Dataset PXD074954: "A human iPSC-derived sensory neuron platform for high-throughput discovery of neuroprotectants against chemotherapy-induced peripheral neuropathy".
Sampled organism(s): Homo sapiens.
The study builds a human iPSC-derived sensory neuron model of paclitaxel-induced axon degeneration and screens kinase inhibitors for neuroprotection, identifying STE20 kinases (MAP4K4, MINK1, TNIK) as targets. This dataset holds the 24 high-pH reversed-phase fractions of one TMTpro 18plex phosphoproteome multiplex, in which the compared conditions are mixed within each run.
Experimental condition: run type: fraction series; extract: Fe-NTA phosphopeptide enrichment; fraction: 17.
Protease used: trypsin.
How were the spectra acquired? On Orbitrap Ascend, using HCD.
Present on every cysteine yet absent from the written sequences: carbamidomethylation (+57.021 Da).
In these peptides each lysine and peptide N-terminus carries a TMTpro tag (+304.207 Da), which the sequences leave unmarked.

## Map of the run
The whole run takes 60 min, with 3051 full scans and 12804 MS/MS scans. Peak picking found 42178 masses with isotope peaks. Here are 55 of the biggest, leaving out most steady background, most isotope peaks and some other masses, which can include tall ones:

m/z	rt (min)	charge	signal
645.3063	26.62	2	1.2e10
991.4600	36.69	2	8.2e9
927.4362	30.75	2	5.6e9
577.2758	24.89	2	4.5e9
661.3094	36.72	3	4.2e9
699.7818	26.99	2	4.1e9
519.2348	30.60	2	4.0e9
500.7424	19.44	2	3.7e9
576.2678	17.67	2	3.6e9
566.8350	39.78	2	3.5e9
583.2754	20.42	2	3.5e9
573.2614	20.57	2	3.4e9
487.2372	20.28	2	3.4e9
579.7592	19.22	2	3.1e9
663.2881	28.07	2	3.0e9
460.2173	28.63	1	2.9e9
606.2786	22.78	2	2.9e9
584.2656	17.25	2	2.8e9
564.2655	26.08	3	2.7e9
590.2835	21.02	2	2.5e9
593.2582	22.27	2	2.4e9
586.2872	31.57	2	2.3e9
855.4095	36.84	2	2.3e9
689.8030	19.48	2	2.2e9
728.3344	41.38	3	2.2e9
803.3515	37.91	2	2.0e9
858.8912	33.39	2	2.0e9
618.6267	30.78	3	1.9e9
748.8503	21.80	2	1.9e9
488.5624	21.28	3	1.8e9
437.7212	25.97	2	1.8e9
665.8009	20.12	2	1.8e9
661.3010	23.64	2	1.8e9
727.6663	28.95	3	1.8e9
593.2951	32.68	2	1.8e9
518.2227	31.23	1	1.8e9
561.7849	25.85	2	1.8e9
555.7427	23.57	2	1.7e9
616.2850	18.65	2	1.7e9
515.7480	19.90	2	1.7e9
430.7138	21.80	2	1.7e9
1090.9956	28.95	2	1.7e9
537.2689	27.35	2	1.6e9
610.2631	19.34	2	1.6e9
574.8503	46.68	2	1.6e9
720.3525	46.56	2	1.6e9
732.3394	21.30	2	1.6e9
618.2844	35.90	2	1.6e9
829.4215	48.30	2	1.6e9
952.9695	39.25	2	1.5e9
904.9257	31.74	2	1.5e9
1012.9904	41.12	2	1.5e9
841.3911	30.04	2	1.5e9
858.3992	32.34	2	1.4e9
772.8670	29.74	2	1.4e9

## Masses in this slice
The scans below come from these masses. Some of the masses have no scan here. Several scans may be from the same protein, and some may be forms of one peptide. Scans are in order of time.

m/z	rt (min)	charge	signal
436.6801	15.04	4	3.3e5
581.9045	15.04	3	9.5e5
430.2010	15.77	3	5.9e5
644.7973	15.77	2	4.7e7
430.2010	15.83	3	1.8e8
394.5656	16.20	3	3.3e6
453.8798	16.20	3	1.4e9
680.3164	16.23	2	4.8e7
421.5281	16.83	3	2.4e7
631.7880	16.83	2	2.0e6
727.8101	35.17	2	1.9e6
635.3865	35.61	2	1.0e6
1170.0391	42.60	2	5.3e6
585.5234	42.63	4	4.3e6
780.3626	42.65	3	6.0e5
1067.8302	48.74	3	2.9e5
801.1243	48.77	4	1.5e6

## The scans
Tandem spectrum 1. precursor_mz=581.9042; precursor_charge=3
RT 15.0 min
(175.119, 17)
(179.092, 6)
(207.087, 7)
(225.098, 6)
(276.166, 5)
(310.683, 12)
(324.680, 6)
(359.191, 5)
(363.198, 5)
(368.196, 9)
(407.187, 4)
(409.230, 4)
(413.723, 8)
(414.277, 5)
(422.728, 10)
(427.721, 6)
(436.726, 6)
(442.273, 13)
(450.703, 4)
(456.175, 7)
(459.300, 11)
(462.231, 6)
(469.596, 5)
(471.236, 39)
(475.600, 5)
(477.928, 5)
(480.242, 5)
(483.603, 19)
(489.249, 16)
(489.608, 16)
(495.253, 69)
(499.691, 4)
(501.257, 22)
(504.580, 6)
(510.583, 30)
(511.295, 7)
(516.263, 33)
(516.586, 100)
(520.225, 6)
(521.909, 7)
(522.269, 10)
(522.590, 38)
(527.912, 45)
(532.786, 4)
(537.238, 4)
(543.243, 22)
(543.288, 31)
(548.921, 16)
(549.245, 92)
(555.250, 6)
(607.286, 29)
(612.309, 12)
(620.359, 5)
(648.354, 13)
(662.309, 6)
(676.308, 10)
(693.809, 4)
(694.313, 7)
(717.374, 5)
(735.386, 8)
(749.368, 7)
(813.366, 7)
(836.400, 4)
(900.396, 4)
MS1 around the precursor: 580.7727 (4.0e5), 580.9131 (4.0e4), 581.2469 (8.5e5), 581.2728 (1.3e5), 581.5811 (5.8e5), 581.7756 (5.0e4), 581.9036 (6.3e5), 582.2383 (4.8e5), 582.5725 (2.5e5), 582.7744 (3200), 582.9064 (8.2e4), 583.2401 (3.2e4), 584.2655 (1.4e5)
Peaks accounted for: y1 (175.12), y2 (276.17), y3 (363.20), y5 (607.29), y7++ (456.18), y8++ (499.69), b1 (442.27), y5-CH4SO (543.29), y6-H3PO4 (676.31), y7-H3PO4 (813.37), y7-H3PO4++ (407.19), y8-H3PO4 (900.40), y8-H3PO4++ (450.70), b2-H3PO4 (511.30), b3-H3PO4 (648.35), b3-H3PO4++ (324.68), b4-H3PO4 (735.39), b4-H3PO4++ (368.20), b5-H3PO4++ (436.73), b6-H3PO4++ (520.23), a1 (414.28), precursor-H3PO4+++ (549.25)
Candidate: HS[Phospho]HSHS[Phospho]PM[Oxidation]STR [99%]
From: Transformer-2 protein homolog beta (TRA2B, P62995)

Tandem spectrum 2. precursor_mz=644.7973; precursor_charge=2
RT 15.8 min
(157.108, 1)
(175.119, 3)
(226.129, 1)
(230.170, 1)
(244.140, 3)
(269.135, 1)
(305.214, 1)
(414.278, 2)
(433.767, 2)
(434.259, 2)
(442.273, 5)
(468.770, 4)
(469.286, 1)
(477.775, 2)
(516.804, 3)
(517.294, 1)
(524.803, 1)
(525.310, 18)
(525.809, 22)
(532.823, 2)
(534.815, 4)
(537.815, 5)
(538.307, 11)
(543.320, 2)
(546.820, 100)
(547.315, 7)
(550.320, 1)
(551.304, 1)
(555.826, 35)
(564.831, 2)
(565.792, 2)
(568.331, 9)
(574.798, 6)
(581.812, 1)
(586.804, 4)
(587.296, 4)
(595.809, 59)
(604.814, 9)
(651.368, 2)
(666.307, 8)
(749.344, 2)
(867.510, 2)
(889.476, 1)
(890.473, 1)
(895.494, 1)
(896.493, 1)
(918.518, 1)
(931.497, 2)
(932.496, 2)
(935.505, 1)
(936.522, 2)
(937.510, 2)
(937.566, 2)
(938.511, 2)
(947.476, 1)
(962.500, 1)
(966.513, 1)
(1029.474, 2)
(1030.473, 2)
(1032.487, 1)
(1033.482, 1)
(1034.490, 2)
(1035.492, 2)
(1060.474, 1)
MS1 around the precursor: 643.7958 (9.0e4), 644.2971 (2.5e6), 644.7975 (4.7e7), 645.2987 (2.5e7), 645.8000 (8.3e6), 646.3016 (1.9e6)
Peaks accounted for: y1 (175.12), y5 (666.31), b1 (442.27), b5 (947.48), y1-H2O (157.11), y2-H3PO4 (244.14), y5-H3PO4 (568.33), y6-H3PO4 (749.34), b2-H3PO4 (525.31), a1 (414.28), precursor-H3PO4++ (595.81), cleaved tag (305.21)
Candidate: HT[Phospho]PARS[Phospho]R [99%]
From: Transformer-2 protein homolog beta (TRA2B, P62995)

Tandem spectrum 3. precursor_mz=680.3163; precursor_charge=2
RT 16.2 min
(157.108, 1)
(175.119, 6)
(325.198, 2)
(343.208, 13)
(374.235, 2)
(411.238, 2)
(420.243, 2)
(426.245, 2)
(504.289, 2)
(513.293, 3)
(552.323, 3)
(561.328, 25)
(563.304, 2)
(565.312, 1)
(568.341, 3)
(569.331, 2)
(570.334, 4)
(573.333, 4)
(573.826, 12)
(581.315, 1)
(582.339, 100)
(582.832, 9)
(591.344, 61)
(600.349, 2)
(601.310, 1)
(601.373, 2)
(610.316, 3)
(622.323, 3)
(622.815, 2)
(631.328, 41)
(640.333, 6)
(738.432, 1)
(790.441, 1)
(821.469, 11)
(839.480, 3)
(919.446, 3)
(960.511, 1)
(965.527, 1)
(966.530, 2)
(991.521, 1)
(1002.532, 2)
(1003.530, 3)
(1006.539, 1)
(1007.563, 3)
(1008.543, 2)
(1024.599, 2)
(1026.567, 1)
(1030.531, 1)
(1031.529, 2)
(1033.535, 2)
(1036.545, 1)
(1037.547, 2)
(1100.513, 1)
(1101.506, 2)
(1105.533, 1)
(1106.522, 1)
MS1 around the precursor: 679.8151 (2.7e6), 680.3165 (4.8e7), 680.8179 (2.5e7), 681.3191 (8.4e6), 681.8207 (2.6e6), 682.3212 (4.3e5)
Peaks accounted for: y1 (175.12), y3 (343.21), y1-H2O (157.11), y3-H2O (325.20), y4-H3PO4 (426.25), y5-H3PO4 (563.30), y7-H3PO4 (790.44), b3-H3PO4 (601.37), b4-H3PO4 (738.43), b5-H3PO4 (919.45), precursor-H3PO4++ (631.33)
Candidate: S[Phospho]ARHT[Phospho]PAR [99%]
From: Transformer-2 protein homolog beta (TRA2B, P62995)

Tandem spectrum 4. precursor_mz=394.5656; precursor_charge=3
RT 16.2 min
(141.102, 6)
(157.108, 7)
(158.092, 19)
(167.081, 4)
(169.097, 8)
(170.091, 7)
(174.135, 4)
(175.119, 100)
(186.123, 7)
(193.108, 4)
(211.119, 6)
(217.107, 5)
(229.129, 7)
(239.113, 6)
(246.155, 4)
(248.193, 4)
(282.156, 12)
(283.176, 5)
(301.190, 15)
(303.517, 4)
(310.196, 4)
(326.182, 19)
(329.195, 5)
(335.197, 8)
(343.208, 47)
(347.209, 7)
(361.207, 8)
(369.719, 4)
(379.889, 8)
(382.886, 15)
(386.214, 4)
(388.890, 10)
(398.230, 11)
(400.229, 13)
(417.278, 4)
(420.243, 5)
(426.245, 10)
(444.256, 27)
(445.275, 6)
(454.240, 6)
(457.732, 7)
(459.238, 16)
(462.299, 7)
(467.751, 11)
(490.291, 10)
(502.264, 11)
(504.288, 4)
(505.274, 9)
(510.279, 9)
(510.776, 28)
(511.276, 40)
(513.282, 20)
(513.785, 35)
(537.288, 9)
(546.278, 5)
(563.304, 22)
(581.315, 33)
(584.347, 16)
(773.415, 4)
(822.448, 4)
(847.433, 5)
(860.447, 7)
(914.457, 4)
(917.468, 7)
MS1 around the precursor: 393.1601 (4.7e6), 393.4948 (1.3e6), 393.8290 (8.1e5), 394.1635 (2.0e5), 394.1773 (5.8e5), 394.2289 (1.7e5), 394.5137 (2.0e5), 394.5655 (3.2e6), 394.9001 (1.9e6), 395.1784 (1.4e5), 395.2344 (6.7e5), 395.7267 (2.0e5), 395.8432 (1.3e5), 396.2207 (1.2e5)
Peaks accounted for: y1 (175.12), y2 (246.16), y3 (343.21), y4 (444.26), y5 (581.32), b2 (445.28), b3++ (301.19), b4++ (369.72), b5++ (420.24), b7++ (504.29), y1-H2O (157.11), y1-NH3 (158.09), y2-NH3 (229.13), y3-NH3 (326.18), y4-H2O (426.25), y5-H2O (563.30), y5-H2O++ (282.16), b3-NH3 (584.35), b4-NH3++ (361.21), b5-NH3 (822.45), a2 (417.28), precursor-NH3+++ (388.89), int. PA-CO (141.10), int. PA (169.10), int. HT-CO (211.12), int. HT (239.11)
Candidate: S[Dehydrated]ARHTPAR [85%]
From: Transformer-2 protein homolog beta (TRA2B, P62995)

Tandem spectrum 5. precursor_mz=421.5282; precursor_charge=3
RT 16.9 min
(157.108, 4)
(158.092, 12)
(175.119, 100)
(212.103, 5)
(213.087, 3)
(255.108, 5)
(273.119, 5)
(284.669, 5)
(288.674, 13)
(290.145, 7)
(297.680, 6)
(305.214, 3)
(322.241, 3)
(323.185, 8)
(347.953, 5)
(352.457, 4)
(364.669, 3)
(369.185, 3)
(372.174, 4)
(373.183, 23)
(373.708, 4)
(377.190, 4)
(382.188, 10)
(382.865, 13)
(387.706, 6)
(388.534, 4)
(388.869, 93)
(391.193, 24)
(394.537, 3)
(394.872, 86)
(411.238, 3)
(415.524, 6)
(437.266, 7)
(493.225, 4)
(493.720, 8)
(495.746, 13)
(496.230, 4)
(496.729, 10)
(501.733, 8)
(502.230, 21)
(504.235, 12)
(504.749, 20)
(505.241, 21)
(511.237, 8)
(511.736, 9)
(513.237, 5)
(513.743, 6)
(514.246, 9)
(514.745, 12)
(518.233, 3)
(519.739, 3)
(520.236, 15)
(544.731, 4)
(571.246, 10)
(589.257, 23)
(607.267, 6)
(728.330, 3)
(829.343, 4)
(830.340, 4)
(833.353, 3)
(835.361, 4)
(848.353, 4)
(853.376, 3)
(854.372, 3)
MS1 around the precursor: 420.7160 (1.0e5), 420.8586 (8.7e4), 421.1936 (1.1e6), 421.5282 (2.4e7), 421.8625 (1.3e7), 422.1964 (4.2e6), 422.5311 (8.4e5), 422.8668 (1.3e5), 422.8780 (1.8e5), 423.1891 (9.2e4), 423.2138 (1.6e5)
Peaks accounted for: y1 (175.12), y2 (290.15), y3 (391.19), y4 (520.24), b2++ (288.67), b3++ (372.17), b6++ (544.73), y1-H2O (157.11), y1-NH3 (158.09), y2-NH3 (273.12), y3-H2O (373.18), y4-H2O (502.23), y5-H3PO4 (589.26), b3-H3PO4++ (323.19), b4-H2O (854.37), b4-H3PO4++ (387.71), b6-H3PO4++ (495.75), precursor-H3PO4+++ (388.87), precursor-H2O+++ (415.52), cleaved tag (305.21)
Candidate: DRS[Phospho]ETDR [99%]
From: Probable ATP-dependent RNA helicase DDX17 (DDX17, Q92841)

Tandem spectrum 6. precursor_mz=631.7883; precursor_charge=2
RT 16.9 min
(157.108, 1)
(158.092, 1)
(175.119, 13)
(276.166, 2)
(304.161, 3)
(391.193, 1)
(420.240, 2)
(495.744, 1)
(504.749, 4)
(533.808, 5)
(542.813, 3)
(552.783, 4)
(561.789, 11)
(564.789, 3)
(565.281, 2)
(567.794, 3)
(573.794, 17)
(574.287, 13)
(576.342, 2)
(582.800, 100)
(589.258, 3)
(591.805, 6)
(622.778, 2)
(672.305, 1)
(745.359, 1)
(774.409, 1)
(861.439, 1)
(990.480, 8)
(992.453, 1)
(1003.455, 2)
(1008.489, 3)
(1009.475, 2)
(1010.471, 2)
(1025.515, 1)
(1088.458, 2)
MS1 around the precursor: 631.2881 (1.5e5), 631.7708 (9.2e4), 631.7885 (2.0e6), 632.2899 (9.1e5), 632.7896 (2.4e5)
Peaks accounted for: y1 (175.12), y3 (391.19), b1 (420.24), b2 (576.34), b6 (1088.46), y1-H2O (157.11), y1-NH3 (158.09), y5-H3PO4 (589.26), y6-H3PO4 (745.36), b4-H3PO4 (774.41), b6-H3PO4 (990.48), b6-H3PO4++ (495.74), precursor-H3PO4++ (582.80), precursor-H2O++ (622.78)
Candidate: DRS[Phospho]ETDR [95%]
From: Probable ATP-dependent RNA helicase DDX17 (DDX17, Q92841)

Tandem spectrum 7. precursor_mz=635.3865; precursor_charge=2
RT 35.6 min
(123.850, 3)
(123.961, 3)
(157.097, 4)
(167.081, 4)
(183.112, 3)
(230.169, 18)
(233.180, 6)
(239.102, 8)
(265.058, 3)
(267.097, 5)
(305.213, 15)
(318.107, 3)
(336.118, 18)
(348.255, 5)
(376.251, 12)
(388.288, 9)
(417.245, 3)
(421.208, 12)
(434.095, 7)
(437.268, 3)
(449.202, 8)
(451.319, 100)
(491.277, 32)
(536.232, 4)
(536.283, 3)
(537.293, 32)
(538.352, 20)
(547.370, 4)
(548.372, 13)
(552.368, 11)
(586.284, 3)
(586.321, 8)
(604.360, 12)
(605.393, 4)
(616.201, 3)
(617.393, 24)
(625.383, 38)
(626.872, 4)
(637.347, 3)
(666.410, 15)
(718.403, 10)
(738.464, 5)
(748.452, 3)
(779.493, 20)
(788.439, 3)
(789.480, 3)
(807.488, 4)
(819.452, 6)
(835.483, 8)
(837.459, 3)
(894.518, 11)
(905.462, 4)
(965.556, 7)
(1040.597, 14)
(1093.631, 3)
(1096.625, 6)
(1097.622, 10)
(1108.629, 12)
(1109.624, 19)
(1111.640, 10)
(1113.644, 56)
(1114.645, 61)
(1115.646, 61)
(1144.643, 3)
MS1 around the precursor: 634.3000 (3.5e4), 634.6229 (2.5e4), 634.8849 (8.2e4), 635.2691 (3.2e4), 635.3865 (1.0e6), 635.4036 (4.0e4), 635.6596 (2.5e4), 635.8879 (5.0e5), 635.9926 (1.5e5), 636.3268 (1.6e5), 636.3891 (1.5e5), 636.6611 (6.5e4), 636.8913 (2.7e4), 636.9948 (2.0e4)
Peaks accounted for: y1 (451.32), y2 (552.37), y4 (738.46), y5 (807.49), y6 (894.52), b1 (376.25), b5 (718.40), b6 (819.45), y5-H2O (789.48), a1 (348.26), precursor-NH3++ (626.87), cleaved tag (305.21)
Candidate: ASS[Dehydrated]VSTK [75%]; alternatively ASSVS[Dehydrated]TK [5%]
From: Treacle protein (TCOF1, Q13428) (or a close relative)

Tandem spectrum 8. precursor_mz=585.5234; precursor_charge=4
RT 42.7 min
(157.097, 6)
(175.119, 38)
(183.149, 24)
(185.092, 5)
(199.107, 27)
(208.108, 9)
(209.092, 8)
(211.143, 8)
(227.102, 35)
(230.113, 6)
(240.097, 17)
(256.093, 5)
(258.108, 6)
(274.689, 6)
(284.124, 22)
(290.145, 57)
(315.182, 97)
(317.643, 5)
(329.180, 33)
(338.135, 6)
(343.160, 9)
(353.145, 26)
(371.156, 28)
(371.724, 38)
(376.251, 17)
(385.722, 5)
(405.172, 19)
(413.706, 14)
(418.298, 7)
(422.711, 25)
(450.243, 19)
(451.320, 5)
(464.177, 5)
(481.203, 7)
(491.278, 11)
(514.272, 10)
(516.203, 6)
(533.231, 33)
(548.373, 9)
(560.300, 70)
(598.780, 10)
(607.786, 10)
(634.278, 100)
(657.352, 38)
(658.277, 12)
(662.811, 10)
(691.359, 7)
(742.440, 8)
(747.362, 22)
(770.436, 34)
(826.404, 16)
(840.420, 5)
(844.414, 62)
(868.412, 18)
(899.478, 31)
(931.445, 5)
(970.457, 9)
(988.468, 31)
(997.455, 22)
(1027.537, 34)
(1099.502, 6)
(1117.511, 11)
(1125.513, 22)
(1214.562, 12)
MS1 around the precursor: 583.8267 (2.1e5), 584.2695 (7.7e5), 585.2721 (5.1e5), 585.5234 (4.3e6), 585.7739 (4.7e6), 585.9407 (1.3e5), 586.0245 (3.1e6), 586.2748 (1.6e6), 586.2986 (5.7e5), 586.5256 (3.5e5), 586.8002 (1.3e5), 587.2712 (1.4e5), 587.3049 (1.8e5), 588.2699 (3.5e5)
Peaks accounted for: y1 (175.12), y2 (290.15), y3 (405.17), y4 (533.23), y5 (634.28), y5++ (317.64), y6 (747.36), y7 (844.41), y7++ (422.71), y8 (931.45), y9 (988.47), y10 (1117.51), y11 (1214.56), y11++ (607.79), b1 (376.25), b2 (491.28), b3 (658.28), b5 (868.41), b6 (997.46), b7 (1125.51), y4-NH3 (516.20), y7-H2O (826.40), y7-H2O++ (413.71), y9-H2O (970.46), y10-H2O (1099.50), y11-H2O++ (598.78), y12-H2O++ (662.81), b3-H3PO4 (560.30), b4-H3PO4 (657.35), b5-H3PO4 (770.44), b6-H3PO4 (899.48), b7-H3PO4 (1027.54), a5 (840.42), int. SP-CO (157.10), int. PL-CO (183.15), int. SP (185.09), int. PE-CO (199.11), int. PE-H2O (209.09), int. PL (211.14), int. PE (227.10), int. TQ (230.11), int. EQ-H2O (240.10), int. EQ (258.11), int. PEG (284.12), int. PEGS (371.16)
Candidate: ADS[Phospho]PLEQPEGSPLTQDDR [99%]
From: Macrophage colony-stimulating factor 1 (CSF1, P09603)

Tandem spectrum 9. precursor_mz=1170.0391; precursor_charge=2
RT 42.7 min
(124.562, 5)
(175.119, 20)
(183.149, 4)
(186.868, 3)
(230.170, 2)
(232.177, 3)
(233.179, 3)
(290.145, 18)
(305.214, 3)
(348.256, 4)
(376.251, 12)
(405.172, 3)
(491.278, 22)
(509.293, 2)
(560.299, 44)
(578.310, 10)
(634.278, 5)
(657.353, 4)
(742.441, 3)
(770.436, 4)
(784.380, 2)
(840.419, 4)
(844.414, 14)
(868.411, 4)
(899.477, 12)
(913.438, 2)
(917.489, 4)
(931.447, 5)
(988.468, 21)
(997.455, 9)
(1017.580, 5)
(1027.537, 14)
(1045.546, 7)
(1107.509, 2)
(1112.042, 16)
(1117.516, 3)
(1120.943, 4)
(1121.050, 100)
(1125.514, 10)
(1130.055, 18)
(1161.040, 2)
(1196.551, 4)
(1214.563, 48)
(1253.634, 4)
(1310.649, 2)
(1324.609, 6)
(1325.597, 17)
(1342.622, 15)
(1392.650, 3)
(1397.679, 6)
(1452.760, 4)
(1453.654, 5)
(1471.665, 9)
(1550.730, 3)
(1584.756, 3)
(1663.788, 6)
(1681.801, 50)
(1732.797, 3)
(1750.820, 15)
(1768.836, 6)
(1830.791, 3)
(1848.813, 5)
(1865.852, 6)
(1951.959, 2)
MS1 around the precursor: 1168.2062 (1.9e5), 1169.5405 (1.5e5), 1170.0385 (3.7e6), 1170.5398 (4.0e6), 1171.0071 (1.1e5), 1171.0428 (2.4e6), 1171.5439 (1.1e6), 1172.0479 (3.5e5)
Same neutral mass as scan 8, in a different charge state and at about the same time. Recurring here: scan 8's y2, y3, y5, y7, y8, y9, y10 and y11.
Peaks accounted for: y1 (175.12), y2 (290.15), y3 (405.17), y5 (634.28), y7 (844.41), y8 (931.45), y9 (988.47), y10 (1117.52), y11 (1214.56), y12 (1342.62), y13 (1471.67), y14 (1584.76), y15 (1681.80), y16 (1848.81), b1 (376.25), b2 (491.28), b5 (868.41), b6 (997.46), b7 (1125.51), y8-H2O (913.44), y11-H2O (1196.55), y12-H2O (1324.61), y12-NH3 (1325.60), y13-H2O (1453.65), y15-H2O (1663.79), y16-H3PO4 (1750.82), y16-H2O (1830.79), y17-H3PO4 (1865.85), b3-H3PO4 (560.30), b4-H3PO4 (657.35), b5-H3PO4 (770.44), b6-H3PO4 (899.48), b7-H3PO4 (1027.54), b7-H2O (1107.51), b9-H3PO4 (1253.63), b10-H3PO4 (1310.65), b11-H3PO4 (1397.68), b16-H3PO4 (1951.96), a1 (348.26), a5 (840.42), precursor-H3PO4++ (1121.05), precursor-H2O++ (1161.04), cleaved tag (305.21)
Candidate: ADS[Phospho]PLEQPEGSPLTQDDR [99%]
From: Macrophage colony-stimulating factor 1 (CSF1, P09603)

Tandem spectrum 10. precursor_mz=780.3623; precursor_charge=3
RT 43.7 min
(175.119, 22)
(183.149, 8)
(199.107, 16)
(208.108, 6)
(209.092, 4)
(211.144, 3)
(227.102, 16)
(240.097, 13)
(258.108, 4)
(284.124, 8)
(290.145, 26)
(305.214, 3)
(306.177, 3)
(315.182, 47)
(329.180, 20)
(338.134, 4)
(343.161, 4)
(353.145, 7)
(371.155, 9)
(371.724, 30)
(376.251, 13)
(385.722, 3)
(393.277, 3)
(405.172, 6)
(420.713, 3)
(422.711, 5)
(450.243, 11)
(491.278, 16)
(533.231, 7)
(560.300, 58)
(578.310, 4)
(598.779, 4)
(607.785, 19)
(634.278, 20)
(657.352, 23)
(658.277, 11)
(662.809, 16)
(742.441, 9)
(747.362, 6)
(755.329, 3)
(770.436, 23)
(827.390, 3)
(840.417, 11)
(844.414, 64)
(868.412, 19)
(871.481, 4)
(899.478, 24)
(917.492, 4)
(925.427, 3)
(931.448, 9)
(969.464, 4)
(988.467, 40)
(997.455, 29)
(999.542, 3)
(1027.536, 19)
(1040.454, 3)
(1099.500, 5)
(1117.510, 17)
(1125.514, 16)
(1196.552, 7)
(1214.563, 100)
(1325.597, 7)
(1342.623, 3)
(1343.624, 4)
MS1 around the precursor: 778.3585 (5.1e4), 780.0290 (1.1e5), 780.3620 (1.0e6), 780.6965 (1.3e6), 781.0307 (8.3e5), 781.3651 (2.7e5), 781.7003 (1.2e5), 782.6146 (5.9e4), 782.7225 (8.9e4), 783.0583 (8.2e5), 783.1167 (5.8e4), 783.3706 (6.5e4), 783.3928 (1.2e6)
Same neutral mass as scan 8, in a different charge state. Shared peaks include scan 8's y6, y7, y7++, y8, y9, y10, y11 and y11++.
Peaks accounted for: y1 (175.12), y2 (290.15), y3 (405.17), y4 (533.23), y5 (634.28), y6 (747.36), y7 (844.41), y7++ (422.71), y8 (931.45), y9 (988.47), y10 (1117.51), y11 (1214.56), y11++ (607.79), y12 (1342.62), b1 (376.25), b2 (491.28), b3 (658.28), b4 (755.33), b5 (868.41), b6 (997.46), b7 (1125.51), y7-NH3 (827.39), y10-H2O (1099.50), y11-H2O (1196.55), y11-H2O++ (598.78), y12-NH3 (1325.60), y12-H2O++ (662.81), b3-H3PO4 (560.30), b4-H3PO4 (657.35), b5-H3PO4 (770.44), b6-H3PO4 (899.48), b7-H3PO4 (1027.54), a5 (840.42), a6 (969.46), int. PL-CO (183.15), int. PE-CO (199.11), int. PE-H2O (209.09), int. PL (211.14), int. PE (227.10), int. EQ-H2O (240.10), int. EQ (258.11), int. PEG (284.12), int. PEGS (371.16), cleaved tag (305.21), y12 M+1 (1343.62)
Candidate: ADS[Phospho]PLEQPEGSPLTQDDR [99%]
From: Macrophage colony-stimulating factor 1 (CSF1, P09603)

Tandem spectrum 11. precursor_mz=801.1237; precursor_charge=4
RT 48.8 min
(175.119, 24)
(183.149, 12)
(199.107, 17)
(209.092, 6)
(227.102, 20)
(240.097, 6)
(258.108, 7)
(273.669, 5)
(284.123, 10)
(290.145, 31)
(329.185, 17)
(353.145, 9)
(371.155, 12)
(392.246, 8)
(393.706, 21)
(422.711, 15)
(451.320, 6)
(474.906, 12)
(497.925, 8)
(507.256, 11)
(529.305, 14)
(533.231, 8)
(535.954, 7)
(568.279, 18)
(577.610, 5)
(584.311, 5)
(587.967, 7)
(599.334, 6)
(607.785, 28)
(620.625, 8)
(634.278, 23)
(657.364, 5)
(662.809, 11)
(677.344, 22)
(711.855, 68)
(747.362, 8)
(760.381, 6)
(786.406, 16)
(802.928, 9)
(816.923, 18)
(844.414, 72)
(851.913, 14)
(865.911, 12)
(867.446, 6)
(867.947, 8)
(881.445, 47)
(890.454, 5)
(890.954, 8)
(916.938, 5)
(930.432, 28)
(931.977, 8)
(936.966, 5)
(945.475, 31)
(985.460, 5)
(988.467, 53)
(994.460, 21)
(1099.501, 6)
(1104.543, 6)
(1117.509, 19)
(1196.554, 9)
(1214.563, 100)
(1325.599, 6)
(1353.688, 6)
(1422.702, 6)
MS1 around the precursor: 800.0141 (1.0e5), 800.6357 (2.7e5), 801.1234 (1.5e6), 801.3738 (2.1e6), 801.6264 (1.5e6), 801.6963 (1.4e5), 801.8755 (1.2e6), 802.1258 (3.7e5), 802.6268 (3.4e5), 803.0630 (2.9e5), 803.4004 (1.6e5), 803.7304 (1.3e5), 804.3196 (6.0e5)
Against scan 10, the neutral mass is about 862.40 Da heavier. Recurring here: that scan's y5, y6, y7, y7++, y9, y10, y11 and y11++. Moved by the same mass: that scan's b2 to 1353.69 (b9 here).
Peaks accounted for: y1 (175.12), y2 (290.15), y4 (533.23), y5 (634.28), y6 (747.36), y7 (844.41), y7++ (422.71), y9 (988.47), y10 (1117.51), y11 (1214.56), y11++ (607.79), b1 (392.25), b2 (529.31), b3 (657.36), b3++ (329.19), b4 (786.41), b4++ (393.71), b7++ (584.31), b9 (1353.69), b9++ (677.34), b12++ (865.91), b12+++ (577.61), b13++ (930.43), b13+++ (620.63), b14++ (994.46), y10-H2O (1099.50), y11-H2O (1196.55), y12-NH3 (1325.60), y12-H2O++ (662.81), b10-H3PO4 (1422.70), b10-H3PO4++ (711.86), b11-H3PO4++ (760.38), b12-H3PO4++ (816.92), b13-H3PO4++ (881.45), b14-H3PO4++ (945.48), b14-H2O++ (985.46), int. EP-CO (199.11), int. EP-H2O (209.09), int. EP (227.10), int. QE-H2O (240.10), int. QE (258.11), int. PEG (284.12), int. PEGS (371.16), int. PQRAD (568.28)
Candidate: SHQEPQRADS[Phospho]PLEQPEGSPLTQDDR [99%]
From: Macrophage colony-stimulating factor 1 (CSF1, P09603)

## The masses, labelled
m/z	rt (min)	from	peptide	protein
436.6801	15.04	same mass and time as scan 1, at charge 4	HS[Phospho]HSHS[Phospho]PM[Oxidation]STR	TRA2B
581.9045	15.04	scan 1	HS[Phospho]HSHS[Phospho]PM[Oxidation]STR	TRA2B
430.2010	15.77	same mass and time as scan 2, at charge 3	HT[Phospho]PARS[Phospho]R	TRA2B
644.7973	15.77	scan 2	HT[Phospho]PARS[Phospho]R	TRA2B
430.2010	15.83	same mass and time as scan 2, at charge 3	HT[Phospho]PARS[Phospho]R	TRA2B
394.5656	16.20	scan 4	S[Dehydrated]ARHTPAR	TRA2B
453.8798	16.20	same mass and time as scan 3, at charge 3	S[Phospho]ARHT[Phospho]PAR	TRA2B
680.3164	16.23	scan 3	S[Phospho]ARHT[Phospho]PAR	TRA2B
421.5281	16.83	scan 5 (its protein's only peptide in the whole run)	DRS[Phospho]ETDR	DDX17 (rests on one peptide)
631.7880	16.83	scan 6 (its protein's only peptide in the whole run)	DRS[Phospho]ETDR	DDX17 (rests on one peptide)
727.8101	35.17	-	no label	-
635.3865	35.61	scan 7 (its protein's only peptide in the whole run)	ASS[Dehydrated]VSTK (site uncertain)	TCOF1 (or a close relative) (rests on one peptide)
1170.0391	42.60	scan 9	ADS[Phospho]PLEQPEGSPLTQDDR	CSF1
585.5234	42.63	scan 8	ADS[Phospho]PLEQPEGSPLTQDDR	CSF1
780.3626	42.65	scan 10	ADS[Phospho]PLEQPEGSPLTQDDR	CSF1
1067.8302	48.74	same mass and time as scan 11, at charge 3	SHQEPQRADS[Phospho]PLEQPEGSPLTQDDR	CSF1
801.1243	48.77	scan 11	SHQEPQRADS[Phospho]PLEQPEGSPLTQDDR	CSF1

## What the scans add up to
- Scans 1, 2, 3 and 4: 3 peptides of Transformer-2 protein homolog beta (TRA2B, P62995). These scans cover residues 29-38 and 94-104 of its 288 residues.
- Scans 8, 9, 10 and 11: 2 peptides of Macrophage colony-stimulating factor 1 (CSF1, P09603). These scans cover residues 524-548 of its 554 residues.